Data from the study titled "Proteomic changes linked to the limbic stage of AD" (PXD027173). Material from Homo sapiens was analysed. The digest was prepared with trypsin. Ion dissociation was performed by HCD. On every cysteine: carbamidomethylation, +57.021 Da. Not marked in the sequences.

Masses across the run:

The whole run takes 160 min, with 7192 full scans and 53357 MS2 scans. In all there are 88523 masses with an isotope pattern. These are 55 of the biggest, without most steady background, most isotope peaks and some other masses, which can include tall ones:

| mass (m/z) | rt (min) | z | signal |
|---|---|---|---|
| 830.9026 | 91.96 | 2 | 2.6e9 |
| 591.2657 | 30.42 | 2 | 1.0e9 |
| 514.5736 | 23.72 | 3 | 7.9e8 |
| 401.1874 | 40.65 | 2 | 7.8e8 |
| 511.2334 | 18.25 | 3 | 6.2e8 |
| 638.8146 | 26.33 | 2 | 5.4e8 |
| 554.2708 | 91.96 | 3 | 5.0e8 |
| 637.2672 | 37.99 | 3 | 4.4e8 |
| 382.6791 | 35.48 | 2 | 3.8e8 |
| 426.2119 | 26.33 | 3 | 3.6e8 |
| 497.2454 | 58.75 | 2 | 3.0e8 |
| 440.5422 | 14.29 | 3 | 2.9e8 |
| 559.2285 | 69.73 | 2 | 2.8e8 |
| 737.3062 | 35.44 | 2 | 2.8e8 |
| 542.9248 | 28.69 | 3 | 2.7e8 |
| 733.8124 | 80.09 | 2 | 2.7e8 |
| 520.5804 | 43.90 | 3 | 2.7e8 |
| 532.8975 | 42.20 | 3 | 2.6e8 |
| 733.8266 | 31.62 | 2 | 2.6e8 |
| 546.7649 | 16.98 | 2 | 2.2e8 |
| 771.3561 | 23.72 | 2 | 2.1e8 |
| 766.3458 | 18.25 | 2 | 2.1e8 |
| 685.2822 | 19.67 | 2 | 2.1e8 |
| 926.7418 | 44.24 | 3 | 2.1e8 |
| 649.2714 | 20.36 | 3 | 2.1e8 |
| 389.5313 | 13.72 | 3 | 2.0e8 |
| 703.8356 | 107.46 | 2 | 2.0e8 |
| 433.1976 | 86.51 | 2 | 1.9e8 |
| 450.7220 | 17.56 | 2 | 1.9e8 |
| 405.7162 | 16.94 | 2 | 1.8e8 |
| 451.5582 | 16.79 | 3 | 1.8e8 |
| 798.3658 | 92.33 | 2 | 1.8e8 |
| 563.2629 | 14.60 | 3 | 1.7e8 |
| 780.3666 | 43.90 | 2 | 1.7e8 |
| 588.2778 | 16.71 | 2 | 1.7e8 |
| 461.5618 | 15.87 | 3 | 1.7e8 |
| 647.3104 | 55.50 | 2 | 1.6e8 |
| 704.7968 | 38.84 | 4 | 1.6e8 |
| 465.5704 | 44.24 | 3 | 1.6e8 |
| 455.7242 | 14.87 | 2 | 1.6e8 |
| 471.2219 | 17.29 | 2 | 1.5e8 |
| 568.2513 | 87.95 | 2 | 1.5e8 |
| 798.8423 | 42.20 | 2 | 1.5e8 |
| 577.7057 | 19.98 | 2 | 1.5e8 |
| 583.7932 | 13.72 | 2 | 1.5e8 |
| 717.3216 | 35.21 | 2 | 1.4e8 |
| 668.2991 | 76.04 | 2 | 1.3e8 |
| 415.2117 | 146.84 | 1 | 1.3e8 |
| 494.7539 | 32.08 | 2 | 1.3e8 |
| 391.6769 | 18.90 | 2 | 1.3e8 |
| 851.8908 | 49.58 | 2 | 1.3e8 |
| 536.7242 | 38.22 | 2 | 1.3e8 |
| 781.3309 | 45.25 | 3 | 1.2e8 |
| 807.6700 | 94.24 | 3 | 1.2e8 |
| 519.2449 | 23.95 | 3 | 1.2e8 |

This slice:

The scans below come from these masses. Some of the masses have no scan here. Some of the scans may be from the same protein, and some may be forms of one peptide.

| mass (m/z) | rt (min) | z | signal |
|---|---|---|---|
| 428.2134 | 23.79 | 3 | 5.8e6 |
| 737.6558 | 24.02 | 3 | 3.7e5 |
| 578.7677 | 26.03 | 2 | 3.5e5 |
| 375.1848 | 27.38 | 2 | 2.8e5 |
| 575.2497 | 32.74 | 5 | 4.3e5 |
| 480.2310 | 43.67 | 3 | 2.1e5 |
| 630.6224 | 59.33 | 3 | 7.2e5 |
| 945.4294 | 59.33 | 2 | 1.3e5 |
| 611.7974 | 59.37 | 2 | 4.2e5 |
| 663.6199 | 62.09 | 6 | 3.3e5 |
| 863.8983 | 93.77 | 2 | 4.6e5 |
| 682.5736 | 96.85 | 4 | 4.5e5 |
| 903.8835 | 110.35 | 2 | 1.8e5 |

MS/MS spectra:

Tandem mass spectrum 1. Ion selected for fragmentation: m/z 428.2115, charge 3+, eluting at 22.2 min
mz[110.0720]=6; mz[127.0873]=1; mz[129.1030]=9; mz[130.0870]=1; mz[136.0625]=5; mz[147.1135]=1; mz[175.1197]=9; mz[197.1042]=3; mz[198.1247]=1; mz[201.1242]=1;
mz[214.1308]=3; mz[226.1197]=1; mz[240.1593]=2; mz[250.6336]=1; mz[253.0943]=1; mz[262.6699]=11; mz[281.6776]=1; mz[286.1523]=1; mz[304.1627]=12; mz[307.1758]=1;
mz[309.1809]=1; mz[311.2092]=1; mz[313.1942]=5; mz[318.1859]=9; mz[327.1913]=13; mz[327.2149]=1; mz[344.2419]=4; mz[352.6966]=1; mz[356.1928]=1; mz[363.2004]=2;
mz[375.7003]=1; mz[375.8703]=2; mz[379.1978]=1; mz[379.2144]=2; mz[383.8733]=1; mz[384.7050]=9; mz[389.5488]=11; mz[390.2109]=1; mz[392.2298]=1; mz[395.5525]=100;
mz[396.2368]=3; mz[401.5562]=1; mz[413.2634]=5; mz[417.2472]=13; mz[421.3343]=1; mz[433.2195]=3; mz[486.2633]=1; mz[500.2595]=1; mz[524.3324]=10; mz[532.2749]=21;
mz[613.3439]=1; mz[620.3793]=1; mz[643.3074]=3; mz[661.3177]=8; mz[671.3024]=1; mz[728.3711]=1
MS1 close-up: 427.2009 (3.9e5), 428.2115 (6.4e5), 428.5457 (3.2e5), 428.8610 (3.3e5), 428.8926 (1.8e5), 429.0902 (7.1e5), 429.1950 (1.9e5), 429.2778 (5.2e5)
Leading candidate: GRLS[Phospho]KEDIER
Probability: 0.99
Source protein: Heat shock cognate 71 kDa protein (HSPA8, P11142)
Assignments:
y1: 175.12
b2-NH3: 197.10
b2: 214.13
b5-H3PO4++: 262.67
y2-H2O: 286.15
y2: 304.16
b6-H3PO4++: 327.19
b3: 327.21
b7-H3PO4++: 384.71
p-H3PO4+++: 395.55
b4-H3PO4: 396.24
y3: 417.25
y8-H3PO4++: 486.26
b5-H3PO4: 524.33
y4: 532.27
y5-H2O: 643.31
y5: 661.32
Looks chimeric with: SKEEQELHDIHSTR, 4+, precursor 427.96. Ions: y3 363.20, y4 500.26, y5 613.34, y6 728.37

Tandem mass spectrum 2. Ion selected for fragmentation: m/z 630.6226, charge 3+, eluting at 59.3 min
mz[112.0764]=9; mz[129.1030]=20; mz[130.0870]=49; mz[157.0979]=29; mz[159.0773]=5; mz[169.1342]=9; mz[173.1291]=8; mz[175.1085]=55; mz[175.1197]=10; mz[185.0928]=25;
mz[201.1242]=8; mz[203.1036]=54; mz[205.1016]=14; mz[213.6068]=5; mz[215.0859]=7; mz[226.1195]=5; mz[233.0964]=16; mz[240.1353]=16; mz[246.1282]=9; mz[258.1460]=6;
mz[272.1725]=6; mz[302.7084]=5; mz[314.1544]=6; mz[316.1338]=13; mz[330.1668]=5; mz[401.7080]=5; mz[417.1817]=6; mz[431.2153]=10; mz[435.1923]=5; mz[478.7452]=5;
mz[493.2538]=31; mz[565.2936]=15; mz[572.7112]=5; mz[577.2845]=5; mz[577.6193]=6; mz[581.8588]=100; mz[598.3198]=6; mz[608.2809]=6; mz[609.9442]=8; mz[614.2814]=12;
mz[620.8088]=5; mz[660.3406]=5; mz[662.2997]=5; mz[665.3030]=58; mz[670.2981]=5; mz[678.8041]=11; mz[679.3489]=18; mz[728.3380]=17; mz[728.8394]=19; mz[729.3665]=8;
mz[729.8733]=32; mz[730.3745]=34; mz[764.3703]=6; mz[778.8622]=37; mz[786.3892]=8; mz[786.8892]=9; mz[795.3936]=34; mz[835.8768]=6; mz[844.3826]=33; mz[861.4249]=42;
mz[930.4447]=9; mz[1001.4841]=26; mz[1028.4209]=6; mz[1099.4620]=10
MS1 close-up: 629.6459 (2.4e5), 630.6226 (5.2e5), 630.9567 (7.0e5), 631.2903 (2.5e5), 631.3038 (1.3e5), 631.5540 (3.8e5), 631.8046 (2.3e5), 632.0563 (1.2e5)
Leading candidate: TTMTVEKAS[Phospho]PVGDGNFR
Probability: 0.99
Source protein: a variant or close relative of C2 domain-containing protein 5 (C2CD5, Q86YS7)
Assignments:
internal-VG-CO: 129.10
internal-VG: 157.10
internal-TV-CO: 173.13
a2: 175.11
y1: 175.12
b2-H2O: 185.09
internal-TV: 201.12
b2: 203.10
internal-TM-CO: 205.10
internal-TM-H2O: 215.09
internal-TM: 233.10
internal-EK-H2O: 240.14
internal-EK: 258.15
b3-H2O: 316.13
internal-TVE: 330.17
b4-H2O: 417.18
y8++: 431.22
b4: 435.19
y4: 493.25
y11-H3PO4++: 565.29
y5: 608.28
y11++: 614.28
y6: 665.30
y12++: 678.80
y13-H3PO4++: 679.35
y13++: 728.34
y13++ 13C: 728.84
y14-H3PO4++: 729.87
y14-H3PO4++ 13C: 730.37
y7: 764.37
y14++: 778.86
y15-H3PO4++: 795.39
y15-NH3++: 835.88
y15++: 844.38
y8: 861.42
y9-H3PO4: 930.44
y10-H3PO4: 1001.48
y9: 1028.42
y10: 1099.46

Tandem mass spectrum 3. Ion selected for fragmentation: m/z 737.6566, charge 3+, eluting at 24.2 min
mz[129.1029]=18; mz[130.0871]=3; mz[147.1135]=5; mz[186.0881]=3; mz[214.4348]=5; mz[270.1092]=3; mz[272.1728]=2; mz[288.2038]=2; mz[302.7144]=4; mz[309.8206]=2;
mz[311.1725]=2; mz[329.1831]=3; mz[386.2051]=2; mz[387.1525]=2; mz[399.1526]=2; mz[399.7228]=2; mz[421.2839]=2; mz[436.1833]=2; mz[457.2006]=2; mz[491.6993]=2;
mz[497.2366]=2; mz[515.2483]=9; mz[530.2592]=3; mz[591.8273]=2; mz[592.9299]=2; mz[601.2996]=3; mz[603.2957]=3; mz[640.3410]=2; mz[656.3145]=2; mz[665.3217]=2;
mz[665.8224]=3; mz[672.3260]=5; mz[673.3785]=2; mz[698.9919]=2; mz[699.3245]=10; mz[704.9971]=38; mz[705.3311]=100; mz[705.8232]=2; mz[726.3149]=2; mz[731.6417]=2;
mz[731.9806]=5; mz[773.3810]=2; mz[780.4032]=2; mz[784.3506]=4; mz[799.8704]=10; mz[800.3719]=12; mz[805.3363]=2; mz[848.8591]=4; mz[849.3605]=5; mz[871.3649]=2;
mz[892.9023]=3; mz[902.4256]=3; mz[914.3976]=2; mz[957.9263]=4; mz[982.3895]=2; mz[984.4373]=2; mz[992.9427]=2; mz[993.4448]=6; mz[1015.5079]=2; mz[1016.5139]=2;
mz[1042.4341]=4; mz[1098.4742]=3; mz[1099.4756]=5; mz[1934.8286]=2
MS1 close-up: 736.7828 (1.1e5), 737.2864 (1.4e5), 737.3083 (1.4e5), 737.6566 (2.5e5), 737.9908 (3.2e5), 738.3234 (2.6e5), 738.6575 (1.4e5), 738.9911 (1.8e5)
Leading candidate: KAEGEPGDEGQLEDKGS[Phospho]QEK
Probability: 0.99
Source protein: Transcription elongation factor A protein-like 6 (TCEAL6, Q6IPX3)
Assignments:
y1-H2O: 129.10
y1-NH3: 130.09
y1: 147.11
internal-PGD: 270.11
b3-H2O: 311.17
b3: 329.18
b4: 386.21
internal-AEGE: 387.15
internal-EPGD: 399.15
y7++: 436.18
b9++: 457.20
y8-H2O++: 491.70
b5-H2O: 497.24
b5: 515.25
y5-H3PO4: 530.26
y12-H3PO4++: 665.32
y12-H3PO4++ 13C: 665.82
p-H3PO4+++: 705.00
p-NH3+++: 731.98
y7-H3PO4: 773.38
b8: 784.35
y15-H3PO4++: 799.87
y15-H3PO4++ 13C: 800.37
y15++: 848.86
y15++ 13C: 849.36
y7: 871.36
y17-H3PO4++: 892.90
y8-H3PO4: 902.43
y8-H2O: 982.39
y19-H3PO4++: 992.94
y9-H3PO4: 1015.51
y9-H3PO4 13C: 1016.51
b11: 1098.47

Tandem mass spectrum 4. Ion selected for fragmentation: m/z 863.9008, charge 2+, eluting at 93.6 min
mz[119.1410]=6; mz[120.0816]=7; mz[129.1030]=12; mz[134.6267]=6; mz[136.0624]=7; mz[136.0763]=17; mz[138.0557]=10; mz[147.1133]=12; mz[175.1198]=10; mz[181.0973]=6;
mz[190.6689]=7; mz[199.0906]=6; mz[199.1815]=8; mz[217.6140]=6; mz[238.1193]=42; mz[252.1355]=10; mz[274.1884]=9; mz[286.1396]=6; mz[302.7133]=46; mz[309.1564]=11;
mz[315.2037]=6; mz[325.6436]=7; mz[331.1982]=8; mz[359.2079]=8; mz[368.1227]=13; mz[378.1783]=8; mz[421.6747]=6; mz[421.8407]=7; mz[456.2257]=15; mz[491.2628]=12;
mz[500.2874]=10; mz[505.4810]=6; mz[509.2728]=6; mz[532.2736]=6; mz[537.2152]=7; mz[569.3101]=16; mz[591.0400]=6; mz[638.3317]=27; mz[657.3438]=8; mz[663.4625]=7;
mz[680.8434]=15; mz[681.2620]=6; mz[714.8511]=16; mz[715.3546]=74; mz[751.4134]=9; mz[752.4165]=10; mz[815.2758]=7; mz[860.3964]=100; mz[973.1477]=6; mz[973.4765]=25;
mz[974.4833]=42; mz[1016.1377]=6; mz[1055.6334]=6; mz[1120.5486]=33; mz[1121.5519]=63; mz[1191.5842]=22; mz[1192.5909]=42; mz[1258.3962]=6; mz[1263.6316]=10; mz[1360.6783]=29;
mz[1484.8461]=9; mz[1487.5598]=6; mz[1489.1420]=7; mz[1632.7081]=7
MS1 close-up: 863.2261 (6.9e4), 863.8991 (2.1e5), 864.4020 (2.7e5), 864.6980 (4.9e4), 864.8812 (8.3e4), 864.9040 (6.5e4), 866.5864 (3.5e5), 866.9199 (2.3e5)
Leading candidate: LSS[Phospho]PAAFLPACNSPSK
Probability: 0.98
Source protein: C2 domain-containing protein 5 (C2CD5, Q86YS7)
Assignments:
imm(F): 120.08
y1-H2O: 129.10
y1: 147.11
y3: 331.20
b3: 368.12
internal-PAAFL: 500.29
b6-H3PO4: 509.27
y5: 532.27
y14-H3PO4++: 714.85
y8: 860.40
y9: 973.48
y10: 1120.55
y11: 1191.58

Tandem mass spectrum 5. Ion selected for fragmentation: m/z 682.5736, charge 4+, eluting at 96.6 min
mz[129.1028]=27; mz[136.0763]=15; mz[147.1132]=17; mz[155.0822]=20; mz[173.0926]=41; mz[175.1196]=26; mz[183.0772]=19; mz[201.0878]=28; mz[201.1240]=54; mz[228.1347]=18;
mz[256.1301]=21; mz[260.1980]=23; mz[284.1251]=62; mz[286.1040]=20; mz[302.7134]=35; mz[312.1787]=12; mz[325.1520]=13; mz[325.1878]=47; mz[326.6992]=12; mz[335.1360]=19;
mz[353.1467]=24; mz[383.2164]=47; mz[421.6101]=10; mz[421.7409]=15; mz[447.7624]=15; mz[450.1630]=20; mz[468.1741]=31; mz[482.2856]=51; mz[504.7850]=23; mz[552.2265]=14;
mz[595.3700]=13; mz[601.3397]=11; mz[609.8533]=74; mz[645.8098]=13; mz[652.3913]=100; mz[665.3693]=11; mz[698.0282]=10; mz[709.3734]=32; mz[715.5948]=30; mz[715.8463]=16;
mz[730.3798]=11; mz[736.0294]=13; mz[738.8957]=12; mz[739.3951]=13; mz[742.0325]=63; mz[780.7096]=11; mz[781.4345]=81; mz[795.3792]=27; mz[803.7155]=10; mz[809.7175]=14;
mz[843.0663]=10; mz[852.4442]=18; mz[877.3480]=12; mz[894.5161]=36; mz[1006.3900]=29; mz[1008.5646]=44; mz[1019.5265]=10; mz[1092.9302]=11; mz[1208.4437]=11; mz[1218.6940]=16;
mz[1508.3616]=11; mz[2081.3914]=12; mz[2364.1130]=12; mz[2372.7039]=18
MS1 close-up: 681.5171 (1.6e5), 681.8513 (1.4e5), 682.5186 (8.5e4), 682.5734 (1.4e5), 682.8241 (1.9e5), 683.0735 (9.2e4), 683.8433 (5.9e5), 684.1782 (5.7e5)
Leading candidate: EATSDPSRT[Phospho]PEEEPLNLEGLVAHR
Probability: 0.55
Competing matches: EATSDPS[Phospho]RTPEEEPLNLEGLVAHR (0.25); EAT[Phospho]SDPSRTPEEEPLNLEGLVAHR (0.10); EATS[Phospho]DPSRTPEEEPLNLEGLVAHR (0.10)
The fragments leave the site open.
Source protein: Tensin-1 (TNS1, Q9HBL0)
Assignments (best match):
a2: 173.09
y1: 175.12
b2-H2O: 183.08
b2: 201.09
internal-LN: 228.13
b3-H2O: 284.13
y2: 312.18
internal-PLN: 325.19
y6++: 326.70
y3: 383.22
y8++: 447.76
y4: 482.29
y9++: 504.79
y5: 595.37
y11-NH3++: 601.34
y11++: 609.85
y6: 652.39
y12-H2O++: 665.37
y13-NH3++: 730.38
y13++: 738.90
y13++ 13C: 739.40
y19+++: 742.03
y7: 781.43
y22+++: 843.07
y8: 894.52
y9: 1008.56
y11: 1218.69

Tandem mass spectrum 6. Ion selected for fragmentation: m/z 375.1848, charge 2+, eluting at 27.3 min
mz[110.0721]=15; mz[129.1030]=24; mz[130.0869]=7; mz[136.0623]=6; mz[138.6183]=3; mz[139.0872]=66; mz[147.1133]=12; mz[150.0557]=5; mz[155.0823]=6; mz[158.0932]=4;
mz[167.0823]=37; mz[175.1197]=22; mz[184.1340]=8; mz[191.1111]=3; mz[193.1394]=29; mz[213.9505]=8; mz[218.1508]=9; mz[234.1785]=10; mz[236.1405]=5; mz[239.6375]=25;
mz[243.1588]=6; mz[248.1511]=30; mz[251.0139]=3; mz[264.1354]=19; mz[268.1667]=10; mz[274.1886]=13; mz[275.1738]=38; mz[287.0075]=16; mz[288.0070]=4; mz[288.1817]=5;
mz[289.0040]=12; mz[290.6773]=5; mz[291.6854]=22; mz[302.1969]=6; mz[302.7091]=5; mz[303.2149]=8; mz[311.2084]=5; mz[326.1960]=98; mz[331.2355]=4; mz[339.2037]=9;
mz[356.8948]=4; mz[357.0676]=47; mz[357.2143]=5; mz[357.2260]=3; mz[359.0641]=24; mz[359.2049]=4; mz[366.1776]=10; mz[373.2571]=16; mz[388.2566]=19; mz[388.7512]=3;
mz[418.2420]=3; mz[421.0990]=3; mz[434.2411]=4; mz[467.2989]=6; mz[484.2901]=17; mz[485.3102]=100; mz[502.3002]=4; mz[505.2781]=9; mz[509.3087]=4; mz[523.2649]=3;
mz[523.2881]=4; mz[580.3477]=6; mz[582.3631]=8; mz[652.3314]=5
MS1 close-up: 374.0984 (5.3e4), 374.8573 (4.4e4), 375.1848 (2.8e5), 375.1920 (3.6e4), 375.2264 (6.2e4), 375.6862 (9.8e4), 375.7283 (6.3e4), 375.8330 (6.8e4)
Leading candidate: S[Phospho]PPGLAK
Probability: 0.99
Source protein: Tensin-1 (TNS1, Q9HBL0)
Assignments:
y1-H2O: 129.10
y1-NH3: 130.09
y1: 147.11
b2-H3PO4: 167.08
y2: 218.15
y5++: 243.16
b3-H3PO4: 264.14
internal-PGL: 268.17
y6++: 291.69
p-H3PO4++: 326.20
y3: 331.24
internal-PGLA: 339.20
p-H2O++: 366.18
y4: 388.26
b5-H3PO4: 434.24
y5: 485.31
b6-H3PO4: 505.28
y6: 582.36

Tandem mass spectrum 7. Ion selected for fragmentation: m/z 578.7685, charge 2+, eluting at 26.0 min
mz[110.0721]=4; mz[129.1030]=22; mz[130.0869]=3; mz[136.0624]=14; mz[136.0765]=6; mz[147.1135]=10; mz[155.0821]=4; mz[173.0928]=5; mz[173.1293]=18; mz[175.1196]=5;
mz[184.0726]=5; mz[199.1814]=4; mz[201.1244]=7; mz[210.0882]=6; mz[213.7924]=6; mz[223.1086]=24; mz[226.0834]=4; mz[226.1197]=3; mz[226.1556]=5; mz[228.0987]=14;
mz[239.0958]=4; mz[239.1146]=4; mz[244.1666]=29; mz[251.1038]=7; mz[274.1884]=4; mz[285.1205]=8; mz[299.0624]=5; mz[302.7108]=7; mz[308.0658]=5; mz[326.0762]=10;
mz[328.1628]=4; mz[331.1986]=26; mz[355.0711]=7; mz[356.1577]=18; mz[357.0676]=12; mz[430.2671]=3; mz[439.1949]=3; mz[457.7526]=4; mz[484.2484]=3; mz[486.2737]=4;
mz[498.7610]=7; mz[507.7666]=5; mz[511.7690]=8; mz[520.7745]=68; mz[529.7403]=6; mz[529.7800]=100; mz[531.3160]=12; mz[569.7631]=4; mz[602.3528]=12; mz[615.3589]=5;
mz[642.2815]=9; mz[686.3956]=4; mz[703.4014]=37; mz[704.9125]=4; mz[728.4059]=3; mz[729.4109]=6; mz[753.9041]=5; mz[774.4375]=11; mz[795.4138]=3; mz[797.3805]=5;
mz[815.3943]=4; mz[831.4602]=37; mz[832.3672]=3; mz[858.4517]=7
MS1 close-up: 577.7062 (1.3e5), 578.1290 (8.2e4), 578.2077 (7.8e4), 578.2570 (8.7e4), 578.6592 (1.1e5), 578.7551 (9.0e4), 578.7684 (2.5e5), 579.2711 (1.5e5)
Leading candidate: S[Phospho]GTGATATVSPK
Probability: 0.65
Competing matches: SGT[Phospho]GATATVSPK (0.35)
The fragments leave the site open.
Source protein: Actin-histidine N-methyltransferase (SETD3, Q86TU7)
Assignments (best match):
y1-H2O: 129.10
y1-NH3: 130.09
y1: 147.11
internal-AT-H2O: 155.08
internal-AT: 173.09
internal-TV-CO: 173.13
internal-TV: 201.12
y2-H2O: 226.16
b3-H3PO4: 228.10
y2: 244.17
b4-H3PO4: 285.12
b3-H2O: 308.07
b3: 326.08
y3: 331.20
b5-H3PO4: 356.16
y4: 430.27
y10-H2O++: 457.75
p-H3PO4++: 529.78
y5: 531.32
p-H2O++: 569.76
y6: 602.35
y7: 703.40
y8: 774.44
b10-H3PO4: 815.39
y9: 831.46

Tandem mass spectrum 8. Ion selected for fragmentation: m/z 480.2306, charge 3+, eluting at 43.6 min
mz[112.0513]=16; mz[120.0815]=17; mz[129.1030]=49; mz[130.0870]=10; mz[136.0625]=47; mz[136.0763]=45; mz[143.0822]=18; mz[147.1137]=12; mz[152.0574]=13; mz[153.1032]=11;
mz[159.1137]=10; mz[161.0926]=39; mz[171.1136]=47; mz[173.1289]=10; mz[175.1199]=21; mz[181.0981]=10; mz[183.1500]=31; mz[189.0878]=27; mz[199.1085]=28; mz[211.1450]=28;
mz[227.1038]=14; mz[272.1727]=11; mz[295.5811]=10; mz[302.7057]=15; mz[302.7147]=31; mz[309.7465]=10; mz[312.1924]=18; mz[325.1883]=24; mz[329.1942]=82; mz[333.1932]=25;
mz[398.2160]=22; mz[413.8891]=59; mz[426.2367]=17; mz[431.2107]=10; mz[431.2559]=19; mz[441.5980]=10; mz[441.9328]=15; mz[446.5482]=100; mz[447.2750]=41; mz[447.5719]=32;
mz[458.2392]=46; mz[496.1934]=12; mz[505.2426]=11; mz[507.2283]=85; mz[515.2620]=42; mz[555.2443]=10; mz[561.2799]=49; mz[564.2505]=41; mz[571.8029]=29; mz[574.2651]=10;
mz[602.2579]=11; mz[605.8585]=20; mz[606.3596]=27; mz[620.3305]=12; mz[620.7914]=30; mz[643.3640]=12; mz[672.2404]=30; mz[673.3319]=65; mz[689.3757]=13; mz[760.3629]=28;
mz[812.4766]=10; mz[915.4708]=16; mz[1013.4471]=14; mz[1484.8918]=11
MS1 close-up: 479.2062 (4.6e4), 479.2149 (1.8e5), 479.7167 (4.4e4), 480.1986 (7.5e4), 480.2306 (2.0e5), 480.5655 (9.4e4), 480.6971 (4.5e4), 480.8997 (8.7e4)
Leading candidate: TPLNPEKYS[Phospho]PGR
Probability: 0.99
Source protein: Isoform 8 of Dystonin (DST, Q03001-13)
Assignments:
imm(Y): 136.08
a2: 171.11
y1: 175.12
b2-H2O: 181.10
internal-PL-CO: 183.15
b2: 199.11
internal-PL: 211.15
internal-PE: 227.10
b3: 312.19
internal-PLN: 325.19
y3: 329.19
y4-H3PO4: 398.22
b4: 426.24
y11+++: 446.55
p-H3PO4+++: 447.57
y8-H3PO4++: 458.24
y4: 496.19
y8++: 507.23
y9-H3PO4++: 515.26
y9-H2O++: 555.24
y5-H3PO4: 561.28
y9++: 564.25
y10-H3PO4++: 571.80
y11-H3PO4++: 620.33
y10++: 620.79
y6-H3PO4: 689.38
y8-H3PO4: 915.47
y8: 1013.45

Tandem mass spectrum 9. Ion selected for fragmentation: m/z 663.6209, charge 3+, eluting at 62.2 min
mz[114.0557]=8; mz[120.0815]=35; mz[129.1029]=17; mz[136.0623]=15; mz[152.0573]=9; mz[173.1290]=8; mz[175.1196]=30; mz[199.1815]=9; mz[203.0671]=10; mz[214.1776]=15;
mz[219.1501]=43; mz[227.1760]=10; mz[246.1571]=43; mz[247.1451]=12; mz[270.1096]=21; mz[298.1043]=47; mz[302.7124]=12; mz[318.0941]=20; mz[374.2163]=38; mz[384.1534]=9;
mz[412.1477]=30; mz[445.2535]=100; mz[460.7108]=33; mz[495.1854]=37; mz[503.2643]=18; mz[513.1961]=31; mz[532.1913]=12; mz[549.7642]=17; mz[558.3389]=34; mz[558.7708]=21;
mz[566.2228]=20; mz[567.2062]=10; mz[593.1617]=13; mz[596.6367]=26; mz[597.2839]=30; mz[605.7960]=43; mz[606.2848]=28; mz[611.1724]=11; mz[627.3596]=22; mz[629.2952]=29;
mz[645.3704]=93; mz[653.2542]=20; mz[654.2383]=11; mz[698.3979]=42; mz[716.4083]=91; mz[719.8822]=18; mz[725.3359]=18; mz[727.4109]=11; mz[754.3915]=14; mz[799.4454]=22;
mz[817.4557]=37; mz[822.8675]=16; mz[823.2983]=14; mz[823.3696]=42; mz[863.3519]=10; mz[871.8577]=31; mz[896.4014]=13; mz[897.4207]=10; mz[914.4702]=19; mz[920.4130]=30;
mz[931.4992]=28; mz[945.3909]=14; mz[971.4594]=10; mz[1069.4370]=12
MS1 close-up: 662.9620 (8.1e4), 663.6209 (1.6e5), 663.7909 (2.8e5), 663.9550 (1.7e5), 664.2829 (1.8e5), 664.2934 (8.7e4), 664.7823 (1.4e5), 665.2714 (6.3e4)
Leading candidate: VFSGRES[Phospho]PEPGEEEFGR
Probability: 0.85
Source protein: Modulator of apoptosis 1 (MOAP1, Q96BY2)
Assignments:
imm(F): 120.08
y1: 175.12
a2: 219.15
b2: 247.15
y8++: 460.71
y15-H3PO4++: 822.87
y15-NH3++: 863.35
y15++: 871.86
y16-H3PO4++: 896.40
y8: 920.41
y16++: 945.39
b9-H3PO4: 971.46
b9: 1069.44

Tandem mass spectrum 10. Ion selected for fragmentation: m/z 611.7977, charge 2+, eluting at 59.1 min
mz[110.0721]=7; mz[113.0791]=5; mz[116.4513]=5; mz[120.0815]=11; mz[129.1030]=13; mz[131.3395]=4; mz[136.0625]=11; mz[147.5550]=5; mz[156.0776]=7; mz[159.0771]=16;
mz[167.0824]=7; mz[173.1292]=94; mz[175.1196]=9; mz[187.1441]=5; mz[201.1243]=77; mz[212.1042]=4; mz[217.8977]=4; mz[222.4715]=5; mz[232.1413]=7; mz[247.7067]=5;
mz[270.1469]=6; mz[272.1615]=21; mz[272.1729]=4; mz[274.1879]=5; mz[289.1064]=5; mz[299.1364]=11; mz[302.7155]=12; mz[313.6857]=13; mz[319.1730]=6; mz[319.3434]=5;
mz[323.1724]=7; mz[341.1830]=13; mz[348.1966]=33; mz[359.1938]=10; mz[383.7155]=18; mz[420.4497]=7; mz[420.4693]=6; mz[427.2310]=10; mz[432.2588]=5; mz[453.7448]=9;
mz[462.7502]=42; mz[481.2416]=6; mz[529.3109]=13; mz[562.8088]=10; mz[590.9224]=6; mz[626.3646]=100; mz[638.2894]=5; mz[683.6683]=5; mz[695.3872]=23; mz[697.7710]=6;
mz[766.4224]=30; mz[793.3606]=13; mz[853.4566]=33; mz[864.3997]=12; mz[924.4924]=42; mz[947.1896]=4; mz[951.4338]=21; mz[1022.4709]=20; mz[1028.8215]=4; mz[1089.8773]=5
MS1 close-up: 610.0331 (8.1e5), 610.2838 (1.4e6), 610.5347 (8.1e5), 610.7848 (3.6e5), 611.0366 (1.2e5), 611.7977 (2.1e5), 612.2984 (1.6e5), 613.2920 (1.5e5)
Leading candidate: VTAT[Phospho]PGSPSLGR
Probability: 0.70
Assignments:
a2: 173.13
y1: 175.12
b2: 201.12
y2: 232.14
b3: 272.16
y9-H3PO4++: 427.23
y4: 432.26
y10-H3PO4++: 462.75
y5: 529.31
p-H3PO4++: 562.81
y9-H3PO4: 853.46
y10-H3PO4: 924.49
y9: 951.43
y10: 1022.47

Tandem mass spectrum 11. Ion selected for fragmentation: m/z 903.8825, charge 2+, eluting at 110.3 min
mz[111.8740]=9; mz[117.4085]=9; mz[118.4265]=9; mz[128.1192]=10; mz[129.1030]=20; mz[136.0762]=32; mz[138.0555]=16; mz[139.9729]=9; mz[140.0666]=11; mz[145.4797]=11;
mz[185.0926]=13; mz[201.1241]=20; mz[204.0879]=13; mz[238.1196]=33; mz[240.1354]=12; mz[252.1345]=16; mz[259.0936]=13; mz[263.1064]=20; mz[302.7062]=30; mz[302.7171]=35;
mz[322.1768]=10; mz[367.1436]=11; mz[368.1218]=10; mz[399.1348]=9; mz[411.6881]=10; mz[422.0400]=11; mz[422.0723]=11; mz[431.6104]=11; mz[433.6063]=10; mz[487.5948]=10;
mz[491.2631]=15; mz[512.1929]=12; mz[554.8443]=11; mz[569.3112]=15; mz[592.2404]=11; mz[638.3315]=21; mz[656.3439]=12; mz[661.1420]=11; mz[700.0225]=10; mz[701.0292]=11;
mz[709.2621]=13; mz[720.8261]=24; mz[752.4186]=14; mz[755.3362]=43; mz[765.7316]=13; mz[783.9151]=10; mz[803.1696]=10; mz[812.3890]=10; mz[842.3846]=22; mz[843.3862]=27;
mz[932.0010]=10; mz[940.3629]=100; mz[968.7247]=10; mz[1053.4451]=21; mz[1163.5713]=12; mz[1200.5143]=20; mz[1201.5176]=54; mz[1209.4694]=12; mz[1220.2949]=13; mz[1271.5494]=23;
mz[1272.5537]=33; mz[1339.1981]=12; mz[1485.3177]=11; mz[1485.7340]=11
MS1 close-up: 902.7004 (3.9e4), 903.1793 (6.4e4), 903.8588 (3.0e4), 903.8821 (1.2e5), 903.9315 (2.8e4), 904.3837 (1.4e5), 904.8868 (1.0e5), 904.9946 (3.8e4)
Leading candidate: LSS[Phospho]PAAFLPACNSPS[Phospho]K
Probability: 0.45
Competing matches: LSS[Phospho]PAAFLPACNS[Phospho]PSK (0.45)
The fragments leave the site open.
Source protein: C2 domain-containing protein 5 (C2CD5, Q86YS7)
Assignments (best match):
y1-H2O: 129.10
b2: 201.12
internal-PAA: 240.14
b3: 368.12
b7-H3PO4: 656.34
y8-H3PO4: 842.38
y8: 940.36
y9: 1053.45
y10: 1200.51
y11: 1271.55
y11 13C: 1272.55

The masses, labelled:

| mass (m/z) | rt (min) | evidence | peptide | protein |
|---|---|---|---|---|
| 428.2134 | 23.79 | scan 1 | GRLS[Phospho]KEDIER | HSPA8 |
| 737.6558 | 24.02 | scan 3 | KAEGEPGDEGQLEDKGS[Phospho]QEK | TCEAL6 |
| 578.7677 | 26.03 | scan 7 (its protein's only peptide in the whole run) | S[Phospho]GTGATATVSPK (site uncertain) | SETD3 (rests on one peptide) |
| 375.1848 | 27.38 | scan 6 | S[Phospho]PPGLAK | TNS1 |
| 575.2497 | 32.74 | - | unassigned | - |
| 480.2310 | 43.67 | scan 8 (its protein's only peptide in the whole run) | TPLNPEKYS[Phospho]PGR | DST (rests on one peptide) |
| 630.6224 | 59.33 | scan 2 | TTMTVEKAS[Phospho]PVGDGNFR | a variant or close relative of C2CD5 |
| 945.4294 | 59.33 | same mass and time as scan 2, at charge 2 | TTMTVEKAS[Phospho]PVGDGNFR | a variant or close relative of C2CD5 |
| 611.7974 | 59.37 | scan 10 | VTAT[Phospho]PGSPSLGR (uncertain) | - |
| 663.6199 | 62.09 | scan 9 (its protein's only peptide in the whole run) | VFSGRES[Phospho]PEPGEEEFGR | MOAP1 (rests on one peptide) |
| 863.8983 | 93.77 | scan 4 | LSS[Phospho]PAAFLPACNSPSK | C2CD5 |
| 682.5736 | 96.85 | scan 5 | EATSDPSRT[Phospho]PEEEPLNLEGLVAHR (site uncertain) | TNS1 |
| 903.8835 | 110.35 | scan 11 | LSS[Phospho]PAAFLPACNSPS[Phospho]K (site uncertain) | C2CD5 |

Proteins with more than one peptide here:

- Scans 2, 4 and 11: 2 peptides of C2 domain-containing protein 5 (C2CD5, Q86YS7) or of its close relatives.
- Scans 5 and 6: 2 peptides of Tensin-1 (TNS1, Q9HBL0). These scans cover residues 977-1000 and 1096-1102 of its 1839 residues.